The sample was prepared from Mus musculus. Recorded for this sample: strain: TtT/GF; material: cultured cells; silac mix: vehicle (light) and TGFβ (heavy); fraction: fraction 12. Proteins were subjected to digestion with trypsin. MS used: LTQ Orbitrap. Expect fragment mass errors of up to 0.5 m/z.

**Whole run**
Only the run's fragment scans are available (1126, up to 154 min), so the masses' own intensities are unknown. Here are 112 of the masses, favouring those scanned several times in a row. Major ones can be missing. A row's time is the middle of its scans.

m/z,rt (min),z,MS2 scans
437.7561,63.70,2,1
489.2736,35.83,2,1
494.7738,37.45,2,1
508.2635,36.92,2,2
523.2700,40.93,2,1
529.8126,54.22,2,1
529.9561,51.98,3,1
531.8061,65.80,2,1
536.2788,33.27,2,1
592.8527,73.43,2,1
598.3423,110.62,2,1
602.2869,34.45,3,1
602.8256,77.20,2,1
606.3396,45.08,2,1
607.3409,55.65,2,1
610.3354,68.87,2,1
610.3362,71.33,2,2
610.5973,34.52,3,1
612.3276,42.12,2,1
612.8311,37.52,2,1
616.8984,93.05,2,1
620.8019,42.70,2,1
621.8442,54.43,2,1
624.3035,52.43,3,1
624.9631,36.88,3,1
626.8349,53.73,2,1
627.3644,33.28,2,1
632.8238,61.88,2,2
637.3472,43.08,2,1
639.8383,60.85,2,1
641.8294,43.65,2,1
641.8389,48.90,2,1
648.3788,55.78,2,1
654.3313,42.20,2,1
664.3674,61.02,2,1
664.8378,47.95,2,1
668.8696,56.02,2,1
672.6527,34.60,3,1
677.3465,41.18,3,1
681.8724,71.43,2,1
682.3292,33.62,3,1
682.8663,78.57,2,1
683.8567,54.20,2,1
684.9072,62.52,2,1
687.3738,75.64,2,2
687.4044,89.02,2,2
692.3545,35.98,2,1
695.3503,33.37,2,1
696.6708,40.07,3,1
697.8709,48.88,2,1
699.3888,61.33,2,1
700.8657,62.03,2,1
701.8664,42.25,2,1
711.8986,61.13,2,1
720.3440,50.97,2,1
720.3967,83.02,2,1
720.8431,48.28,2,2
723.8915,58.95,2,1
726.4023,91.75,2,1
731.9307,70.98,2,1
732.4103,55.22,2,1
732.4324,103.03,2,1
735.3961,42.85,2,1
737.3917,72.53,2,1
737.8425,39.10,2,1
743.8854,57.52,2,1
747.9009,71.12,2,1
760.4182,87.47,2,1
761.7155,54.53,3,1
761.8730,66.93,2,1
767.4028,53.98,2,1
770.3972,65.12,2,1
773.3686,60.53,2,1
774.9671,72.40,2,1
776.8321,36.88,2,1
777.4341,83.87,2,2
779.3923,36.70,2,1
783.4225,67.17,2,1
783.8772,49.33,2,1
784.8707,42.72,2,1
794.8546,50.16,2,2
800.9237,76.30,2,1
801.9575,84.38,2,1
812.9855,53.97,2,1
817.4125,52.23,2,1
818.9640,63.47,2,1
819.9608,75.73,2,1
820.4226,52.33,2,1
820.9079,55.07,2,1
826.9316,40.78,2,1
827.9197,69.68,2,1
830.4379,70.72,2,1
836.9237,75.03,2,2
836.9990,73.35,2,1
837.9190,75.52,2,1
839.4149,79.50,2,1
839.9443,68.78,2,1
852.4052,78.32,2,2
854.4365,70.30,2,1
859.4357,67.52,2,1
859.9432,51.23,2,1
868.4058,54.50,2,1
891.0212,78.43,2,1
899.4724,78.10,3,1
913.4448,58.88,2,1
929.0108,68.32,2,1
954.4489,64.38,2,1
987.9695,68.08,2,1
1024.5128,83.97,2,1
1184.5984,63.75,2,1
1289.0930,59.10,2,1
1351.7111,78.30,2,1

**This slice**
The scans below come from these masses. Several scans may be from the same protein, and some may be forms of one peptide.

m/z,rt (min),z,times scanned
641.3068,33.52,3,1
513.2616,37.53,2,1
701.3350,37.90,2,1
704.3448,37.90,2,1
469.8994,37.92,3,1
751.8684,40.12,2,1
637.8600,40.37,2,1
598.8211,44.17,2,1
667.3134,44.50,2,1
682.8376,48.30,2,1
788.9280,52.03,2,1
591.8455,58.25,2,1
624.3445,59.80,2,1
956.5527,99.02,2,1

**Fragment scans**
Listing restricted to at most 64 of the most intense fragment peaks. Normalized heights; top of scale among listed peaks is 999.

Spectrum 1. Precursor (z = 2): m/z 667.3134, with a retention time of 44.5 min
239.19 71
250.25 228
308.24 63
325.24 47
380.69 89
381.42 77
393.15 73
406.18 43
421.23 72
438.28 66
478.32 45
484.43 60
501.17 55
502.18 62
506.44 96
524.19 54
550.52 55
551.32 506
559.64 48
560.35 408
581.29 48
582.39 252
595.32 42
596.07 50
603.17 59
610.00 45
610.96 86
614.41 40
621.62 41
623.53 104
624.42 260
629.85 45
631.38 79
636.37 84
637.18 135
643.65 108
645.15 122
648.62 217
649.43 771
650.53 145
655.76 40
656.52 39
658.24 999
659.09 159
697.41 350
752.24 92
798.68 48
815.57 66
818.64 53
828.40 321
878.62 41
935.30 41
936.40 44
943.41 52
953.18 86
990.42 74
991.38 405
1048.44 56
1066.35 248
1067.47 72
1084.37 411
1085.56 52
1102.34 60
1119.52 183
Candidate sequences: {"LTQYMDGSGMPK(+6)": 0.99}
From: Calcium/calmodulin-dependent protein kinase type II subunit delta (Camk2d, Q6PHZ2)
Ions assigned:
- y2+, 250.25
- y3+, 381.42
- y4+, 438.28
- y6+, 582.39
- y7+, 697.41
- y8+, 828.40
- y9+, 991.38
- y10+, 1119.52
- y10++, 560.35
- y11++, 610.96
- b4+, 506.44
- b5+, 637.18
- b6+, 752.24
- b9+, 953.18
- b10+, 1084.37
- y4-NH3+, 421.23
- y10-H2O++, 551.32
- b3-H2O+, 325.24
- b9-H2O+, 935.30
- b9-NH3+, 936.40
- b10-H2O+, 1066.35
- a4+, 478.32
- p-H2O++, 658.24
- b10+ 13C, 1085.56

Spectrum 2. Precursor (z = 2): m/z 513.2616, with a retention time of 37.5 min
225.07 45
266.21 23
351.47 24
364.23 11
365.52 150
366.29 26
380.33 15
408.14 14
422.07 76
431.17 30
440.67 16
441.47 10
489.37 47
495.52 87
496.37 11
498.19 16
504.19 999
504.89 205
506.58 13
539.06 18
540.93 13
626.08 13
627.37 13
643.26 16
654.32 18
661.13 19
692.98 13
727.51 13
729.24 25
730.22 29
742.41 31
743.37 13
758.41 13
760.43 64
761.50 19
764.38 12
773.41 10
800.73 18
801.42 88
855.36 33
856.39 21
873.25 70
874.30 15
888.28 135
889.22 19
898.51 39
Candidate sequences: {"HSFC(cam)EVLK(+6)": 0.99}
From: NADH-ubiquinone oxidoreductase 75 kDa subunit, mitochondrial (Ndufs1, Q91VD9)
Ions assigned:
- y2+, 266.21
- y3+, 365.52
- y6+, 801.42
- y7+, 888.28
- b2+, 225.07
- b6+, 760.43
- b7+, 873.25
- b6-H2O+, 742.41
- b7-H2O+, 855.36
- p-H2O++, 504.19
- b6-H2O+ 13C, 743.37
- b6+ 13C, 761.50
- b7-H2O+ 13C, 856.39
- b7+ 13C, 874.30
- y7+ 13C, 889.22

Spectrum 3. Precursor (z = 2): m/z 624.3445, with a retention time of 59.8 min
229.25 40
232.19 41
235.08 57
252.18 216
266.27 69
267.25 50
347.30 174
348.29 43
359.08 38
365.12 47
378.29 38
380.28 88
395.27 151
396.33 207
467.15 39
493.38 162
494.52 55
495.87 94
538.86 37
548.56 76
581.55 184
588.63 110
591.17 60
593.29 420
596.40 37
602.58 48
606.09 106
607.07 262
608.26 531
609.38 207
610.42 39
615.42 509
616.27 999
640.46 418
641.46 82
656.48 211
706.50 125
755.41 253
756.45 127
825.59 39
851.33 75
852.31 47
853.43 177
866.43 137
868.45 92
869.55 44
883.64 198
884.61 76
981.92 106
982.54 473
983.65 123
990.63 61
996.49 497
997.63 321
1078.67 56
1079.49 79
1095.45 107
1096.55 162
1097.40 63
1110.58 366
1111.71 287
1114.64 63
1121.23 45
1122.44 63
Candidate sequences: {"HNLQDFINIK(+6)": 0.99}
From: Microtubule-associated protein 1B (Map1b, P14873)
Ions assigned:
- y2+, 266.27
- y3+, 380.28
- y5+, 640.46
- y7+, 883.64
- y8+, 996.49
- y9+, 1110.58
- b2+, 252.18
- b3+, 365.12
- b5+, 608.26
- b7+, 868.45
- b8+, 982.54
- b9+, 1095.45
- y7-NH3+, 866.43
- b2-NH3+, 235.08
- b3-H2O+, 347.30
- b5-NH3+, 591.17
- b7-NH3+, 851.33
- b9-NH3+, 1078.67
- y4+ or b4+, 493.38
- b6+ or y6+, 755.41
- p-H2O++, 615.42
- p-NH3++, 616.27
- b5+ 13C, 609.38
- y5+ 13C, 641.46
- b7-NH3+ 13C, 852.31
- b7+ 13C, 869.55
- y7+ 13C, 884.61
- b8+ 13C, 983.65
- y8+ 13C, 997.63
- y9+ 13C, 1111.71

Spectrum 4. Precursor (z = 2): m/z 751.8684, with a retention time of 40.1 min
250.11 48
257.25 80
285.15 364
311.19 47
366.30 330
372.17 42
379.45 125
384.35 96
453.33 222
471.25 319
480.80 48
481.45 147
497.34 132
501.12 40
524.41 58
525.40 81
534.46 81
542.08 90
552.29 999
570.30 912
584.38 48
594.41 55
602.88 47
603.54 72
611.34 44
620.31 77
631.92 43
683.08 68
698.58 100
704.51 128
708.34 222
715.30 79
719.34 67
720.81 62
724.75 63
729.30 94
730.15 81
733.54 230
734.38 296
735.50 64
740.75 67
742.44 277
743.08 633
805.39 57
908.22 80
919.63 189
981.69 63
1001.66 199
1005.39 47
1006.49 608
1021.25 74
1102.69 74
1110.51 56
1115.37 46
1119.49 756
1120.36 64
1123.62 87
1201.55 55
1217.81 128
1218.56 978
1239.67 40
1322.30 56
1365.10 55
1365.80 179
Candidate sequences: {"HFVISNTTGYSDR(+6)": 0.99}
From: Protein farnesyltransferase/geranylgeranyltransferase type-1 subunit alpha (Fnta, Q61239)
Ions assigned:
- y5+, 603.54
- y6+, 704.51
- y7+, 805.39
- y8+, 919.63
- y9+, 1006.49
- y10+, 1119.49
- y11+, 1218.56
- y12+, 1365.80
- b2+, 285.15
- b3+, 384.35
- b4+, 497.34
- b5+, 584.38
- b6+, 698.58
- y11-NH3+, 1201.55
- b3-H2O+, 366.30
- a2+, 257.25
- p-H2O++, 743.08
- y10+ 13C, 1120.36

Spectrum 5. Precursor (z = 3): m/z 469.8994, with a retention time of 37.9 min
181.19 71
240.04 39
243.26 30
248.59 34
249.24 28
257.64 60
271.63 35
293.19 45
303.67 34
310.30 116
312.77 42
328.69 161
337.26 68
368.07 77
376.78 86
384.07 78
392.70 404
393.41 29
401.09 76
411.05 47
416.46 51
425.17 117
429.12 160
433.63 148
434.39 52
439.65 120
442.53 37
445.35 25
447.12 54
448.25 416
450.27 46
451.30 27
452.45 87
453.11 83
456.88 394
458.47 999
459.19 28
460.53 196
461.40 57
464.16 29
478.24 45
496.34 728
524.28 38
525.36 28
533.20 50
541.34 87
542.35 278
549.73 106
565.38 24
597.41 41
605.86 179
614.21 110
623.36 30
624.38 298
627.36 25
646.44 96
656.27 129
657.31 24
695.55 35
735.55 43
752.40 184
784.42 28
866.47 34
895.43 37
Candidate sequences: {"HYQINQQWER(+6)": 0.99}
From: Fibronectin (Fn1, P11276)
Ions assigned:
- y1+, 181.19
- y2+, 310.30
- y3+, 496.34
- y4+, 624.38
- y5+, 752.40
- y5++, 376.78
- y6+, 866.47
- y6++, 433.63
- b3+, 429.12
- b4+, 542.35
- b5+, 656.27
- b5++, 328.69
- b6+, 784.42
- b6++, 392.70
- b7++, 456.88
- b8++, 549.73
- b9++, 614.21
- y2-NH3+, 293.19
- b4-H2O+, 524.28
- b5+ 13C, 657.31

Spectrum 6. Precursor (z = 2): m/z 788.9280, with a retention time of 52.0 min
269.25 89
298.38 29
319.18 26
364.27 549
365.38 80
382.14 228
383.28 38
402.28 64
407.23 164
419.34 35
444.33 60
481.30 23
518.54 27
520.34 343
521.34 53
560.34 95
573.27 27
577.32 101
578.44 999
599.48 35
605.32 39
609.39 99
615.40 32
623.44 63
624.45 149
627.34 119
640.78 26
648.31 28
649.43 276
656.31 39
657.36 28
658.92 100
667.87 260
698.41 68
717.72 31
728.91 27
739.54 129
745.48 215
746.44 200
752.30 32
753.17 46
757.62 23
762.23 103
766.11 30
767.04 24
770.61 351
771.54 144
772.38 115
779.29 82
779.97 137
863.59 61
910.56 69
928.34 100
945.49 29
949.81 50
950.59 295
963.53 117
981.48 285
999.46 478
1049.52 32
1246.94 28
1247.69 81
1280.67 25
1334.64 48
Candidate sequences: {"LESPTVSTLAPPSSGK(+6)": 0.99}
From: Pyrroline-5-carboxylate reductase 2 (Pycr2, Q922Q4)
Ions assigned:
- y5+, 481.30
- y6+, 578.44
- y7+, 649.43
- y8+, 762.23
- y8++, 382.14
- y9+, 863.59
- y10+, 950.59
- y11+, 1049.52
- y13+, 1247.69
- y13++, 624.45
- y14+, 1334.64
- y14++, 667.87
- b6+, 627.34
- b9+, 928.34
- b10+, 999.46
- b13+, 1280.67
- y6-H2O+, 560.34
- y8-NH3+, 745.48
- y14-H2O++, 658.92
- b6-H2O+, 609.39
- b9-H2O+, 910.56
- b10-H2O+, 981.48
- a6+, 599.48
- p-H2O++, 779.97

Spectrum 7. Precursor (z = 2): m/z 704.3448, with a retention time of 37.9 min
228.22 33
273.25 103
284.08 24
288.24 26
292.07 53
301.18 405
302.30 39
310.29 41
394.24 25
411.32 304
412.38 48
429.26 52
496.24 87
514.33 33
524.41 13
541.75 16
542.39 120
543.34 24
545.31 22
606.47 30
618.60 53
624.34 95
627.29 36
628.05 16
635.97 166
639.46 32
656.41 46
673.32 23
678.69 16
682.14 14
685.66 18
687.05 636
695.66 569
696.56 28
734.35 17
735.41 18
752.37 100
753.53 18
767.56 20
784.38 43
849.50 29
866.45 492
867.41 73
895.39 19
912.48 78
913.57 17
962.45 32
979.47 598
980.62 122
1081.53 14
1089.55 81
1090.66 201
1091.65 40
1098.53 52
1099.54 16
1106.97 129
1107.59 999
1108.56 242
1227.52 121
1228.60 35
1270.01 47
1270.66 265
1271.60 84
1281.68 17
Same neutral mass as scan 5, in a different charge state and at about the same time. The peaks in common include scan 5's b4+, b5+, b6+, y2+, y3+, y4+, y5+ and y6+.
Candidate sequences: {"HYQINQQWER(+6)": 0.99}
From: Fibronectin (Fn1, P11276)
Ions assigned:
- y2+, 310.29
- y3+, 496.24
- y4+, 624.34
- y5+, 752.37
- y6+, 866.45
- y7+, 979.47
- y8+, 1107.59
- y9+, 1270.66
- y9++, 635.97
- b2+, 301.18
- b3+, 429.26
- b4+, 542.39
- b5+, 656.41
- b6+, 784.38
- b7+, 912.48
- b8+, 1098.53
- b9+, 1227.52
- y4-H2O+, 606.47
- y5-H2O+, 734.35
- y6-NH3+, 849.50
- y7-NH3+, 962.45
- y8-H2O+, 1089.55
- y8-H2O++, 545.31
- b2-NH3+, 284.08
- b3-H2O+, 411.32
- b5-NH3+, 639.46
- b7-NH3+, 895.39
- b8-NH3+, 1081.53
- a2+, 273.25
- a4+, 514.33
- p-H2O++, 695.66
- b3-H2O+ 13C, 412.38
- b4+ 13C, 543.34
- y5+ 13C, 753.53
- y6+ 13C, 867.41
- b7+ 13C, 913.57
- y7+ 13C, 980.62
- b8+ 13C, 1099.54
- y8+ 13C, 1108.56
- b9+ 13C, 1228.60
- y9+ 13C, 1271.60

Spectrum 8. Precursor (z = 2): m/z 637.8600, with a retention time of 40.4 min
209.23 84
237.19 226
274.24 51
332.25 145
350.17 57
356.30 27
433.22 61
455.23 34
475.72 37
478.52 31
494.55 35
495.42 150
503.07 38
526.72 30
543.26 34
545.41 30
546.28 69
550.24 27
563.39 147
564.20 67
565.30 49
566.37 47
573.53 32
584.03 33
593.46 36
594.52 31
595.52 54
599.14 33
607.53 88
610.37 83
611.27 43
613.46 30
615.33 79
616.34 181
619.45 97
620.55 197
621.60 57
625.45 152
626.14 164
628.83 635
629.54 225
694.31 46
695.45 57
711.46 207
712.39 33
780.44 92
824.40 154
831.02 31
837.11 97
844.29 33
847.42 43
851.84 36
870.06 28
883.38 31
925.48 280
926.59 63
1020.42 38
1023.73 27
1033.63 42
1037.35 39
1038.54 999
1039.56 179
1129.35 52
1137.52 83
Candidate sequences: {"HVLTLTDQVSR(+6)": 0.99}
From: Integrin beta-3 (Itgb3, O54890)
Ions assigned:
- y4+, 495.42
- y5+, 610.37
- y6+, 711.46
- y6++, 356.30
- y7+, 824.40
- y8+, 925.48
- y9+, 1038.54
- y10+, 1137.52
- b2+, 237.19
- b7+, 780.44
- y6-NH3+, 694.31
- b3-H2O+, 332.25
- b4-H2O+, 433.22
- b5-H2O+, 546.28
- a2+, 209.23
- p-H2O++, 628.83
- y5+ 13C, 611.27
- y6+ 13C, 712.39
- y8+ 13C, 926.59
- y9+ 13C, 1039.56

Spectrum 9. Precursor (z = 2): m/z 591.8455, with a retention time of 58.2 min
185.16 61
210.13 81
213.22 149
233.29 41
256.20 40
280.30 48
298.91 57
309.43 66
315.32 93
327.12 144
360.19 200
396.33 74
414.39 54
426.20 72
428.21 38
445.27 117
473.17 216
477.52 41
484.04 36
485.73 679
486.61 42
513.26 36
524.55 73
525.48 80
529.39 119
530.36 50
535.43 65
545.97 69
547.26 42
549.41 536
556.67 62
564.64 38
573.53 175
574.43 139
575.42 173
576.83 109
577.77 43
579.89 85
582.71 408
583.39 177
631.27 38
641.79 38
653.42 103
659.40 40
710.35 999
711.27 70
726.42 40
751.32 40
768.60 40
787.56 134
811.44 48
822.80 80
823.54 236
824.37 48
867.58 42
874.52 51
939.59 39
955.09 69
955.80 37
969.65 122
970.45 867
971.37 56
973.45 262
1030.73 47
Candidate sequences: {"LVFLGEQSVGK(+6)": 0.99}
From: Ras-related protein Rab-6A (Rab6a, P35279) (or a close relative)
Ions assigned:
- y2+, 210.13
- y4+, 396.33
- y6+, 653.42
- y6++, 327.12
- y7+, 710.35
- y8+, 823.54
- y9+, 970.45
- y9++, 485.73
- y10++, 535.43
- b2+, 213.22
- b3+, 360.19
- b4+, 473.17
- b6+, 659.40
- b7+, 787.56
- b8+, 874.52
- b9+, 973.45
- b10+, 1030.73
- a2+, 185.16
- a4+, 445.27
- p-H2O++, 582.71
- y7+ 13C, 711.27
- y8+ 13C, 824.37
- y9+ 13C, 971.37

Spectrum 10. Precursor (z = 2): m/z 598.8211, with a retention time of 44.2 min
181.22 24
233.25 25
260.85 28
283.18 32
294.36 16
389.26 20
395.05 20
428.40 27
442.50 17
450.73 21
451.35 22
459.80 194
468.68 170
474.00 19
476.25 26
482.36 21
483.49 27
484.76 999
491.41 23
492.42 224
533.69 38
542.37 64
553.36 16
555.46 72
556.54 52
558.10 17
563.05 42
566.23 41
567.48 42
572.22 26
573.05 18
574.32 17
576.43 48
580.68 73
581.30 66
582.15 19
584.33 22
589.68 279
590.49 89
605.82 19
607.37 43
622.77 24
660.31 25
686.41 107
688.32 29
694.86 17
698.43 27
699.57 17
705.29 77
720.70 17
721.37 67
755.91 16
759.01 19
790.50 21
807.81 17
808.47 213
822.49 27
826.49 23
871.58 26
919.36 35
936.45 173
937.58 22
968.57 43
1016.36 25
Candidate sequences: {"LFQSNDPTLR(+6)": 0.99}
From: Coatomer subunit gamma-1 (Copg1, Q9QZE5)
Ions assigned:
- y1+, 181.22
- y4+, 492.42
- y5+, 607.37
- y6+, 721.37
- y7+, 808.47
- y8+, 936.45
- y8++, 468.68
- y9++, 542.37
- b3+, 389.26
- b4+, 476.25
- b6+, 705.29
- y7-H2O+, 790.50
- y8-H2O++, 459.80
- b5-H2O+, 572.22
- b6-NH3+, 688.32
- a2+, 233.25
- p-H2O++, 589.68
- y8+ 13C, 937.58

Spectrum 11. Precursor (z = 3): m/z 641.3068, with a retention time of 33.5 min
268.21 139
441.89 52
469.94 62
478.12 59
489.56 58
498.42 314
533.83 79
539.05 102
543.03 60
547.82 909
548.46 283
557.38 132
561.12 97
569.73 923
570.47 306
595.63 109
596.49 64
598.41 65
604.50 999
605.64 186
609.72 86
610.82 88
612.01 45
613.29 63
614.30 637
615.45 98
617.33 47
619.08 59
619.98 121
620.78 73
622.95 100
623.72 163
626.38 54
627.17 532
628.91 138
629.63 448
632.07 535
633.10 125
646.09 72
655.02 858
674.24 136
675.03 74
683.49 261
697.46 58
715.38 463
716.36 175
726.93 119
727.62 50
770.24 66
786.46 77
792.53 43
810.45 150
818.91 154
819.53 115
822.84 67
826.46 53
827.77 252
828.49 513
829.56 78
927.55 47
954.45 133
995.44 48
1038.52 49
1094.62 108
Candidate sequences: {"YNHSHDQLVLTGSSDSR(+6)": 0.99}
From: EARP and GARP complex-interacting protein 1 (Eipr1, Q8K0G5)
Ions assigned:
- y2+, 268.21
- y5+, 557.38
- y6+, 614.30
- y7+, 715.38
- y8+, 828.49
- y9+, 927.55
- b7++, 441.89
- b8+, 995.44
- b8++, 498.42
- b9+, 1094.62
- b9++, 547.82
- b10++, 604.50
- b11++, 655.02
- b12++, 683.49
- b13++, 726.93
- b15++, 827.77
- y7-H2O+, 697.46
- y8-H2O+, 810.45
- b15-H2O++, 818.91
- y6+ 13C, 615.45
- y7+ 13C, 716.36
- y8+ 13C, 829.56

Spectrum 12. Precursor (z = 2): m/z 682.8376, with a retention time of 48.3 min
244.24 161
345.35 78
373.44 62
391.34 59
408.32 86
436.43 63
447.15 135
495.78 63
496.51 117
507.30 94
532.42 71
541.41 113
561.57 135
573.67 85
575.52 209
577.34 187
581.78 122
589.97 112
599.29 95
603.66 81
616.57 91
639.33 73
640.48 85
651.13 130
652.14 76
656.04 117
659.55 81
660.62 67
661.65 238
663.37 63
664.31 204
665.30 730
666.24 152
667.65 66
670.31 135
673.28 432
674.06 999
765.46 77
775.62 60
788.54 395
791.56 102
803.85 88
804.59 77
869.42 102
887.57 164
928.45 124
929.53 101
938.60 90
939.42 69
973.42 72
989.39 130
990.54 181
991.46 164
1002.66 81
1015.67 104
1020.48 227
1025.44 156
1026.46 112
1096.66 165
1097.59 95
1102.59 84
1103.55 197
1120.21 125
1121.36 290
Candidate sequences: none found

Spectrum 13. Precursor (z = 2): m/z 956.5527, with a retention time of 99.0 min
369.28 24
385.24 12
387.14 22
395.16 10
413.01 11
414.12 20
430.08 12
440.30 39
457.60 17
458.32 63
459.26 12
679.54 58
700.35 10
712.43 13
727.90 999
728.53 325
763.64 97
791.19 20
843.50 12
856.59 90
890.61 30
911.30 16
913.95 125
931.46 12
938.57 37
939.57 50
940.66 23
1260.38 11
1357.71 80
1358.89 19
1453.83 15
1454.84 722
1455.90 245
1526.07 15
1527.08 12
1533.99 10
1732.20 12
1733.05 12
Candidate sequences: {"VTWAPPPSIELTNLLVR(+6)": 0.90}
From: Fibronectin (Fn1, P11276)
Ions assigned:
- y12+, 1357.71
- y12++, 679.54
- y13+, 1454.84
- y13++, 727.90
- y14++, 763.64
- y15++, 856.59
- b3+, 387.14
- b4+, 458.32
- b3-H2O+, 369.28
- b4-H2O+, 440.30
- b4+ 13C, 459.26
- y12+ 13C, 1358.89
- y13+ 13C, 1455.90

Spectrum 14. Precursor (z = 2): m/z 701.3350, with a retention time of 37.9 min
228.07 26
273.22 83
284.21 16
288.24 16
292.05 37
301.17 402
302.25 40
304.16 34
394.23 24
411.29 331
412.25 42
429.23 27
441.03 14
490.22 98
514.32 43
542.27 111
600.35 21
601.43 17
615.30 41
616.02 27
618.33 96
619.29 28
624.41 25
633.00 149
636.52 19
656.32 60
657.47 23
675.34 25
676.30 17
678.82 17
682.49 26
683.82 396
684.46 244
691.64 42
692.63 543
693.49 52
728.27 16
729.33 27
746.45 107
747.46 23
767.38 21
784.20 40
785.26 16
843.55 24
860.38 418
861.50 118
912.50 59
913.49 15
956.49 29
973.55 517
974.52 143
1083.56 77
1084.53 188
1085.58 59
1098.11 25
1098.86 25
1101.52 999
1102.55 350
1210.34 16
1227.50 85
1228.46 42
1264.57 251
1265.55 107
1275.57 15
Against scan 7, this peptide measures about 6.02 Da lighter. The peaks in common include that scan's b2+, b3+, b4+, b5+, b7+ and b9+. Shifted by that mass: that scan's y2+ to 304.16, y3+ to 490.22, y4+ to 618.33, y5+ to 746.45, y6+ to 860.38.
Candidate sequences: {"HYQINQQWER": 0.99}
From: Fibronectin (Fn1, P11276)
Ions assigned:
- y2+, 304.16
- y3+, 490.22
- y4+, 618.33
- y5+, 746.45
- y6+, 860.38
- y7+, 973.55
- y8+, 1101.52
- y9+, 1264.57
- y9++, 633.00
- b2+, 301.17
- b3+, 429.23
- b4+, 542.27
- b5+, 656.32
- b7+, 912.50
- b9+, 1227.50
- y4-H2O+, 600.35
- y5-NH3+, 729.33
- y7-NH3+, 956.49
- y8-H2O+, 1083.56
- y8-NH3+, 1084.53
- b3-H2O+, 411.29
- b6-NH3+, 767.38
- a2+, 273.22
- a4+, 514.32
- p-H2O++, 692.63
- y4+ 13C, 619.29
- b5+ 13C, 657.47
- y5+ 13C, 747.46
- y6+ 13C, 861.50
- b7+ 13C, 913.49
- y7+ 13C, 974.52
- y8-NH3+ 13C, 1085.58
- y8+ 13C, 1102.55
- b9+ 13C, 1228.46
- y9+ 13C, 1265.55

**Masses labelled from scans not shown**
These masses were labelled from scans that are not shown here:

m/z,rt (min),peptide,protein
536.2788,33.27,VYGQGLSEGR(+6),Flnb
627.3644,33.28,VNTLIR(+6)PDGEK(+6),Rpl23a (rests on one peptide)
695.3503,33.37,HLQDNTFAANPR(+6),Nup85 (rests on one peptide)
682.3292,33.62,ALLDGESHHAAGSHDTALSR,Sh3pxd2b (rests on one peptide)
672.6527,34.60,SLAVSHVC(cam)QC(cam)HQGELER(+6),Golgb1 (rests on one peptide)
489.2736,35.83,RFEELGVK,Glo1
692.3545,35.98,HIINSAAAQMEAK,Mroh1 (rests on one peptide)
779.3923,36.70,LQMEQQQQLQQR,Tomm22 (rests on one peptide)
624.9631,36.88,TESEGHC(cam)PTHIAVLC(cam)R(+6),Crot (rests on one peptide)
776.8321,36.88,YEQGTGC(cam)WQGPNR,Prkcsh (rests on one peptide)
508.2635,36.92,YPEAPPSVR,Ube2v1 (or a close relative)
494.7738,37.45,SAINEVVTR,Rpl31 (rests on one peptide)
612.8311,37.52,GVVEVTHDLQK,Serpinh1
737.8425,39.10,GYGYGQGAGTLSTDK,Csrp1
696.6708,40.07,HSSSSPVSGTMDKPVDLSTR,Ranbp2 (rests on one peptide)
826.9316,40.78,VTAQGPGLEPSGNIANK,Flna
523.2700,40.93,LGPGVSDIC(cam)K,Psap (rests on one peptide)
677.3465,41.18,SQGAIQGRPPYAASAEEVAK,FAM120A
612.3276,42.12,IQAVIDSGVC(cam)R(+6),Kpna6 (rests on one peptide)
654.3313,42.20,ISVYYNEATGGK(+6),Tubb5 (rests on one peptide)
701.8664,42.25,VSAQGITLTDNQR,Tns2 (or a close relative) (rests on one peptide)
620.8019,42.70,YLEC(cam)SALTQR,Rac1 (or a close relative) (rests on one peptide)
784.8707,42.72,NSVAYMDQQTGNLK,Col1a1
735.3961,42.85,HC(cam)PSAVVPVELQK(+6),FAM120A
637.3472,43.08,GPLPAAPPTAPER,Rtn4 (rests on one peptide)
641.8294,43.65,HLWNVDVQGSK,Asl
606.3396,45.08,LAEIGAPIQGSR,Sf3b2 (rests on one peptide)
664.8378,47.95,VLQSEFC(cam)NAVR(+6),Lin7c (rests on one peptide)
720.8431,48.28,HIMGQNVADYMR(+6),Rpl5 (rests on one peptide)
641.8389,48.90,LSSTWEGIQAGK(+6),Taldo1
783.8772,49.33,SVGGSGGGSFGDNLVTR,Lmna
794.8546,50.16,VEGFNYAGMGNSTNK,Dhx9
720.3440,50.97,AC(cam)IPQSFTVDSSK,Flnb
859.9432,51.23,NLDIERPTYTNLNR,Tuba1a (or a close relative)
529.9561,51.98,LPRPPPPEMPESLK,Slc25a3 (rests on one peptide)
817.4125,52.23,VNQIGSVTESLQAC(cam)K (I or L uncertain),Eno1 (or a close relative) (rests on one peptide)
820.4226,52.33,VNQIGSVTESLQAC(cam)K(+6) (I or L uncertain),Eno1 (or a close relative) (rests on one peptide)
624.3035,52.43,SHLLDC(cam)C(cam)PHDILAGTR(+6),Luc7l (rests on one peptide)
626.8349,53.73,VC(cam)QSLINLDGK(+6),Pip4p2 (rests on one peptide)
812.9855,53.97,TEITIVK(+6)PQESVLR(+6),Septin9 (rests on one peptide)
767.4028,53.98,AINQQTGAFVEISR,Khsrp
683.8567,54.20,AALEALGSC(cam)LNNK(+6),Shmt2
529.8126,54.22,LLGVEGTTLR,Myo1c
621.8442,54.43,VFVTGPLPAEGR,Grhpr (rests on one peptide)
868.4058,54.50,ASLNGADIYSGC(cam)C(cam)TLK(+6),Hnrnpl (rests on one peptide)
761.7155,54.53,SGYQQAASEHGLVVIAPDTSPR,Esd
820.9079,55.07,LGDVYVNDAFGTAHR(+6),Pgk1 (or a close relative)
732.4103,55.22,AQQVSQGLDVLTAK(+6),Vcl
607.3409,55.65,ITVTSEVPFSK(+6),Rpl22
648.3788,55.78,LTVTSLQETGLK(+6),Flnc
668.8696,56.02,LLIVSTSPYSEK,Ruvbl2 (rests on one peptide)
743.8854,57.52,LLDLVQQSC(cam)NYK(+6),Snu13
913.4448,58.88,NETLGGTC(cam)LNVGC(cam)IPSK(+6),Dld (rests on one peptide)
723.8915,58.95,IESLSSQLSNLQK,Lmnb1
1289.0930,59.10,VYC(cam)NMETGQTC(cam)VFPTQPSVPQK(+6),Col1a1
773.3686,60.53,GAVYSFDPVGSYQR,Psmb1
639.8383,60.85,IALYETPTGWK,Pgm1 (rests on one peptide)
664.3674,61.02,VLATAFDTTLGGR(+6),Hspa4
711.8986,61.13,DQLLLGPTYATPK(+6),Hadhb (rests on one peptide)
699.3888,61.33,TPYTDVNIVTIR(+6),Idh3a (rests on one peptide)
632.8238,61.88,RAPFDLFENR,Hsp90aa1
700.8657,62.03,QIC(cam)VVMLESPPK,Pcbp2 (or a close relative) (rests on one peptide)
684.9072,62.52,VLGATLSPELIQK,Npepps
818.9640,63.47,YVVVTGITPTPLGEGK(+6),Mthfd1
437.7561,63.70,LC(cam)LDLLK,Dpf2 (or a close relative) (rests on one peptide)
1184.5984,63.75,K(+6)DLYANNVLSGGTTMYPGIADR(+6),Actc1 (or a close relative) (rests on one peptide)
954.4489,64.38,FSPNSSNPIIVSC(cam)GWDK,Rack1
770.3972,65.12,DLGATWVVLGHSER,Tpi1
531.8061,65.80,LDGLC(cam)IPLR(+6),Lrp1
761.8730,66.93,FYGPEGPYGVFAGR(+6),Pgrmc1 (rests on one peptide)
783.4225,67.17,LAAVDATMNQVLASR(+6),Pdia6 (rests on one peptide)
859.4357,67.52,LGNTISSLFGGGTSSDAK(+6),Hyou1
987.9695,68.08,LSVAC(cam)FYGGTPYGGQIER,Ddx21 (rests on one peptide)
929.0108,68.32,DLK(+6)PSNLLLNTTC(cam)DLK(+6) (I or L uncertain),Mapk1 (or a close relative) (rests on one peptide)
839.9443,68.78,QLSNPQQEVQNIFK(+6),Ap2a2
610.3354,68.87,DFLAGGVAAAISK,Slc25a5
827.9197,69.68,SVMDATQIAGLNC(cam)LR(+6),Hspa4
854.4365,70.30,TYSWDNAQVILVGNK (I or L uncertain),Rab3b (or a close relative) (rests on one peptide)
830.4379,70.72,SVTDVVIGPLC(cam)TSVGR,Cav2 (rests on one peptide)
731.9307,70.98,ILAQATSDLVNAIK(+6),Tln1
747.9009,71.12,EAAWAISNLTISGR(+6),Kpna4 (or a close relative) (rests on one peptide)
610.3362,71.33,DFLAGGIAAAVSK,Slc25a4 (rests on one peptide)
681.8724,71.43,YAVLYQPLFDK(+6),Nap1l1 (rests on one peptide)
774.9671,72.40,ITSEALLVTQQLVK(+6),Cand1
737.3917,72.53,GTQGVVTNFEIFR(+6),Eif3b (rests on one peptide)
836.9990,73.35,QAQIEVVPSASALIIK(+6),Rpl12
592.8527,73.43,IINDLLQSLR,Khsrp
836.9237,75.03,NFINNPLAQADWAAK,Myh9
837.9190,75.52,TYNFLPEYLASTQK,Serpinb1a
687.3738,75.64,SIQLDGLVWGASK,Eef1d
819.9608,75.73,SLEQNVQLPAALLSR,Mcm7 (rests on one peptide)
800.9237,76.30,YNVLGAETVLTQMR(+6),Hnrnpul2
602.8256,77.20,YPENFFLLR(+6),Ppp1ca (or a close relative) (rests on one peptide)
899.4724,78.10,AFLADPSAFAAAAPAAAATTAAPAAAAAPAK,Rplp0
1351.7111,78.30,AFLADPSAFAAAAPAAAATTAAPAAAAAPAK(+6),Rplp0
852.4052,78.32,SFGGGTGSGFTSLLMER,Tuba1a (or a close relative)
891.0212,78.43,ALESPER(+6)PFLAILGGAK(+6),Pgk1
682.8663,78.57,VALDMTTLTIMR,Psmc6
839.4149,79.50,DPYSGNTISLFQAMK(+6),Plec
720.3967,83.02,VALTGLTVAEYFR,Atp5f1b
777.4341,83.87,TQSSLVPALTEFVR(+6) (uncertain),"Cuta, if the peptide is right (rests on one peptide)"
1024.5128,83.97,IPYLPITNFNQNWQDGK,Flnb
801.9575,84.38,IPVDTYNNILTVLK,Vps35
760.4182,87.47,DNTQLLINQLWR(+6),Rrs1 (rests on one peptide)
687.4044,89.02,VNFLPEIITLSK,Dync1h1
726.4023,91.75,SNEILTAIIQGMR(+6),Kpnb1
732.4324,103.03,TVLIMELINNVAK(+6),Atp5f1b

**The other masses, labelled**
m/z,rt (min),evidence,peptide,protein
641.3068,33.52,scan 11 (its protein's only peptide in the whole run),YNHSHDQLVLTGSSDSR(+6),Eipr1 (rests on one peptide)
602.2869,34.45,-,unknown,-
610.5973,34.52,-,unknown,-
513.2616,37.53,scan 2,HSFC(cam)EVLK(+6),Ndufs1
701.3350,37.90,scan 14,HYQINQQWER,Fn1
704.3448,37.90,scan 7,HYQINQQWER(+6),Fn1
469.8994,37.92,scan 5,HYQINQQWER(+6),Fn1
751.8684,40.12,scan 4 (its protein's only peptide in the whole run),HFVISNTTGYSDR(+6),Fnta (rests on one peptide)
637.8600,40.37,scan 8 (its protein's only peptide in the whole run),HVLTLTDQVSR(+6),Itgb3 (rests on one peptide)
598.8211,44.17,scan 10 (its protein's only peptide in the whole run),LFQSNDPTLR(+6),Copg1 (rests on one peptide)
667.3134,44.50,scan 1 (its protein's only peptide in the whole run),LTQYMDGSGMPK(+6),Camk2d (rests on one peptide)
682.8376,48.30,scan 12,unknown,-
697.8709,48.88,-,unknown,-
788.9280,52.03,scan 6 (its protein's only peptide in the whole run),LESPTVSTLAPPSSGK(+6),Pycr2 (rests on one peptide)
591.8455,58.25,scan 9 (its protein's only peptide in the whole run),LVFLGEQSVGK(+6),Rab6a (or a close relative) (rests on one peptide)
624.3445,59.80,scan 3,HNLQDFINIK(+6),Map1b
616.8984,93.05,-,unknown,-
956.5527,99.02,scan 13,VTWAPPPSIELTNLLVR(+6),Fn1
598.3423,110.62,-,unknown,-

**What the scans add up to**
- Scans 5, 7, 13 and 14: 2 peptides of Fibronectin (Fn1, P11276). These scans cover residues 59-68 and 1375-1391 of its 2477 residues.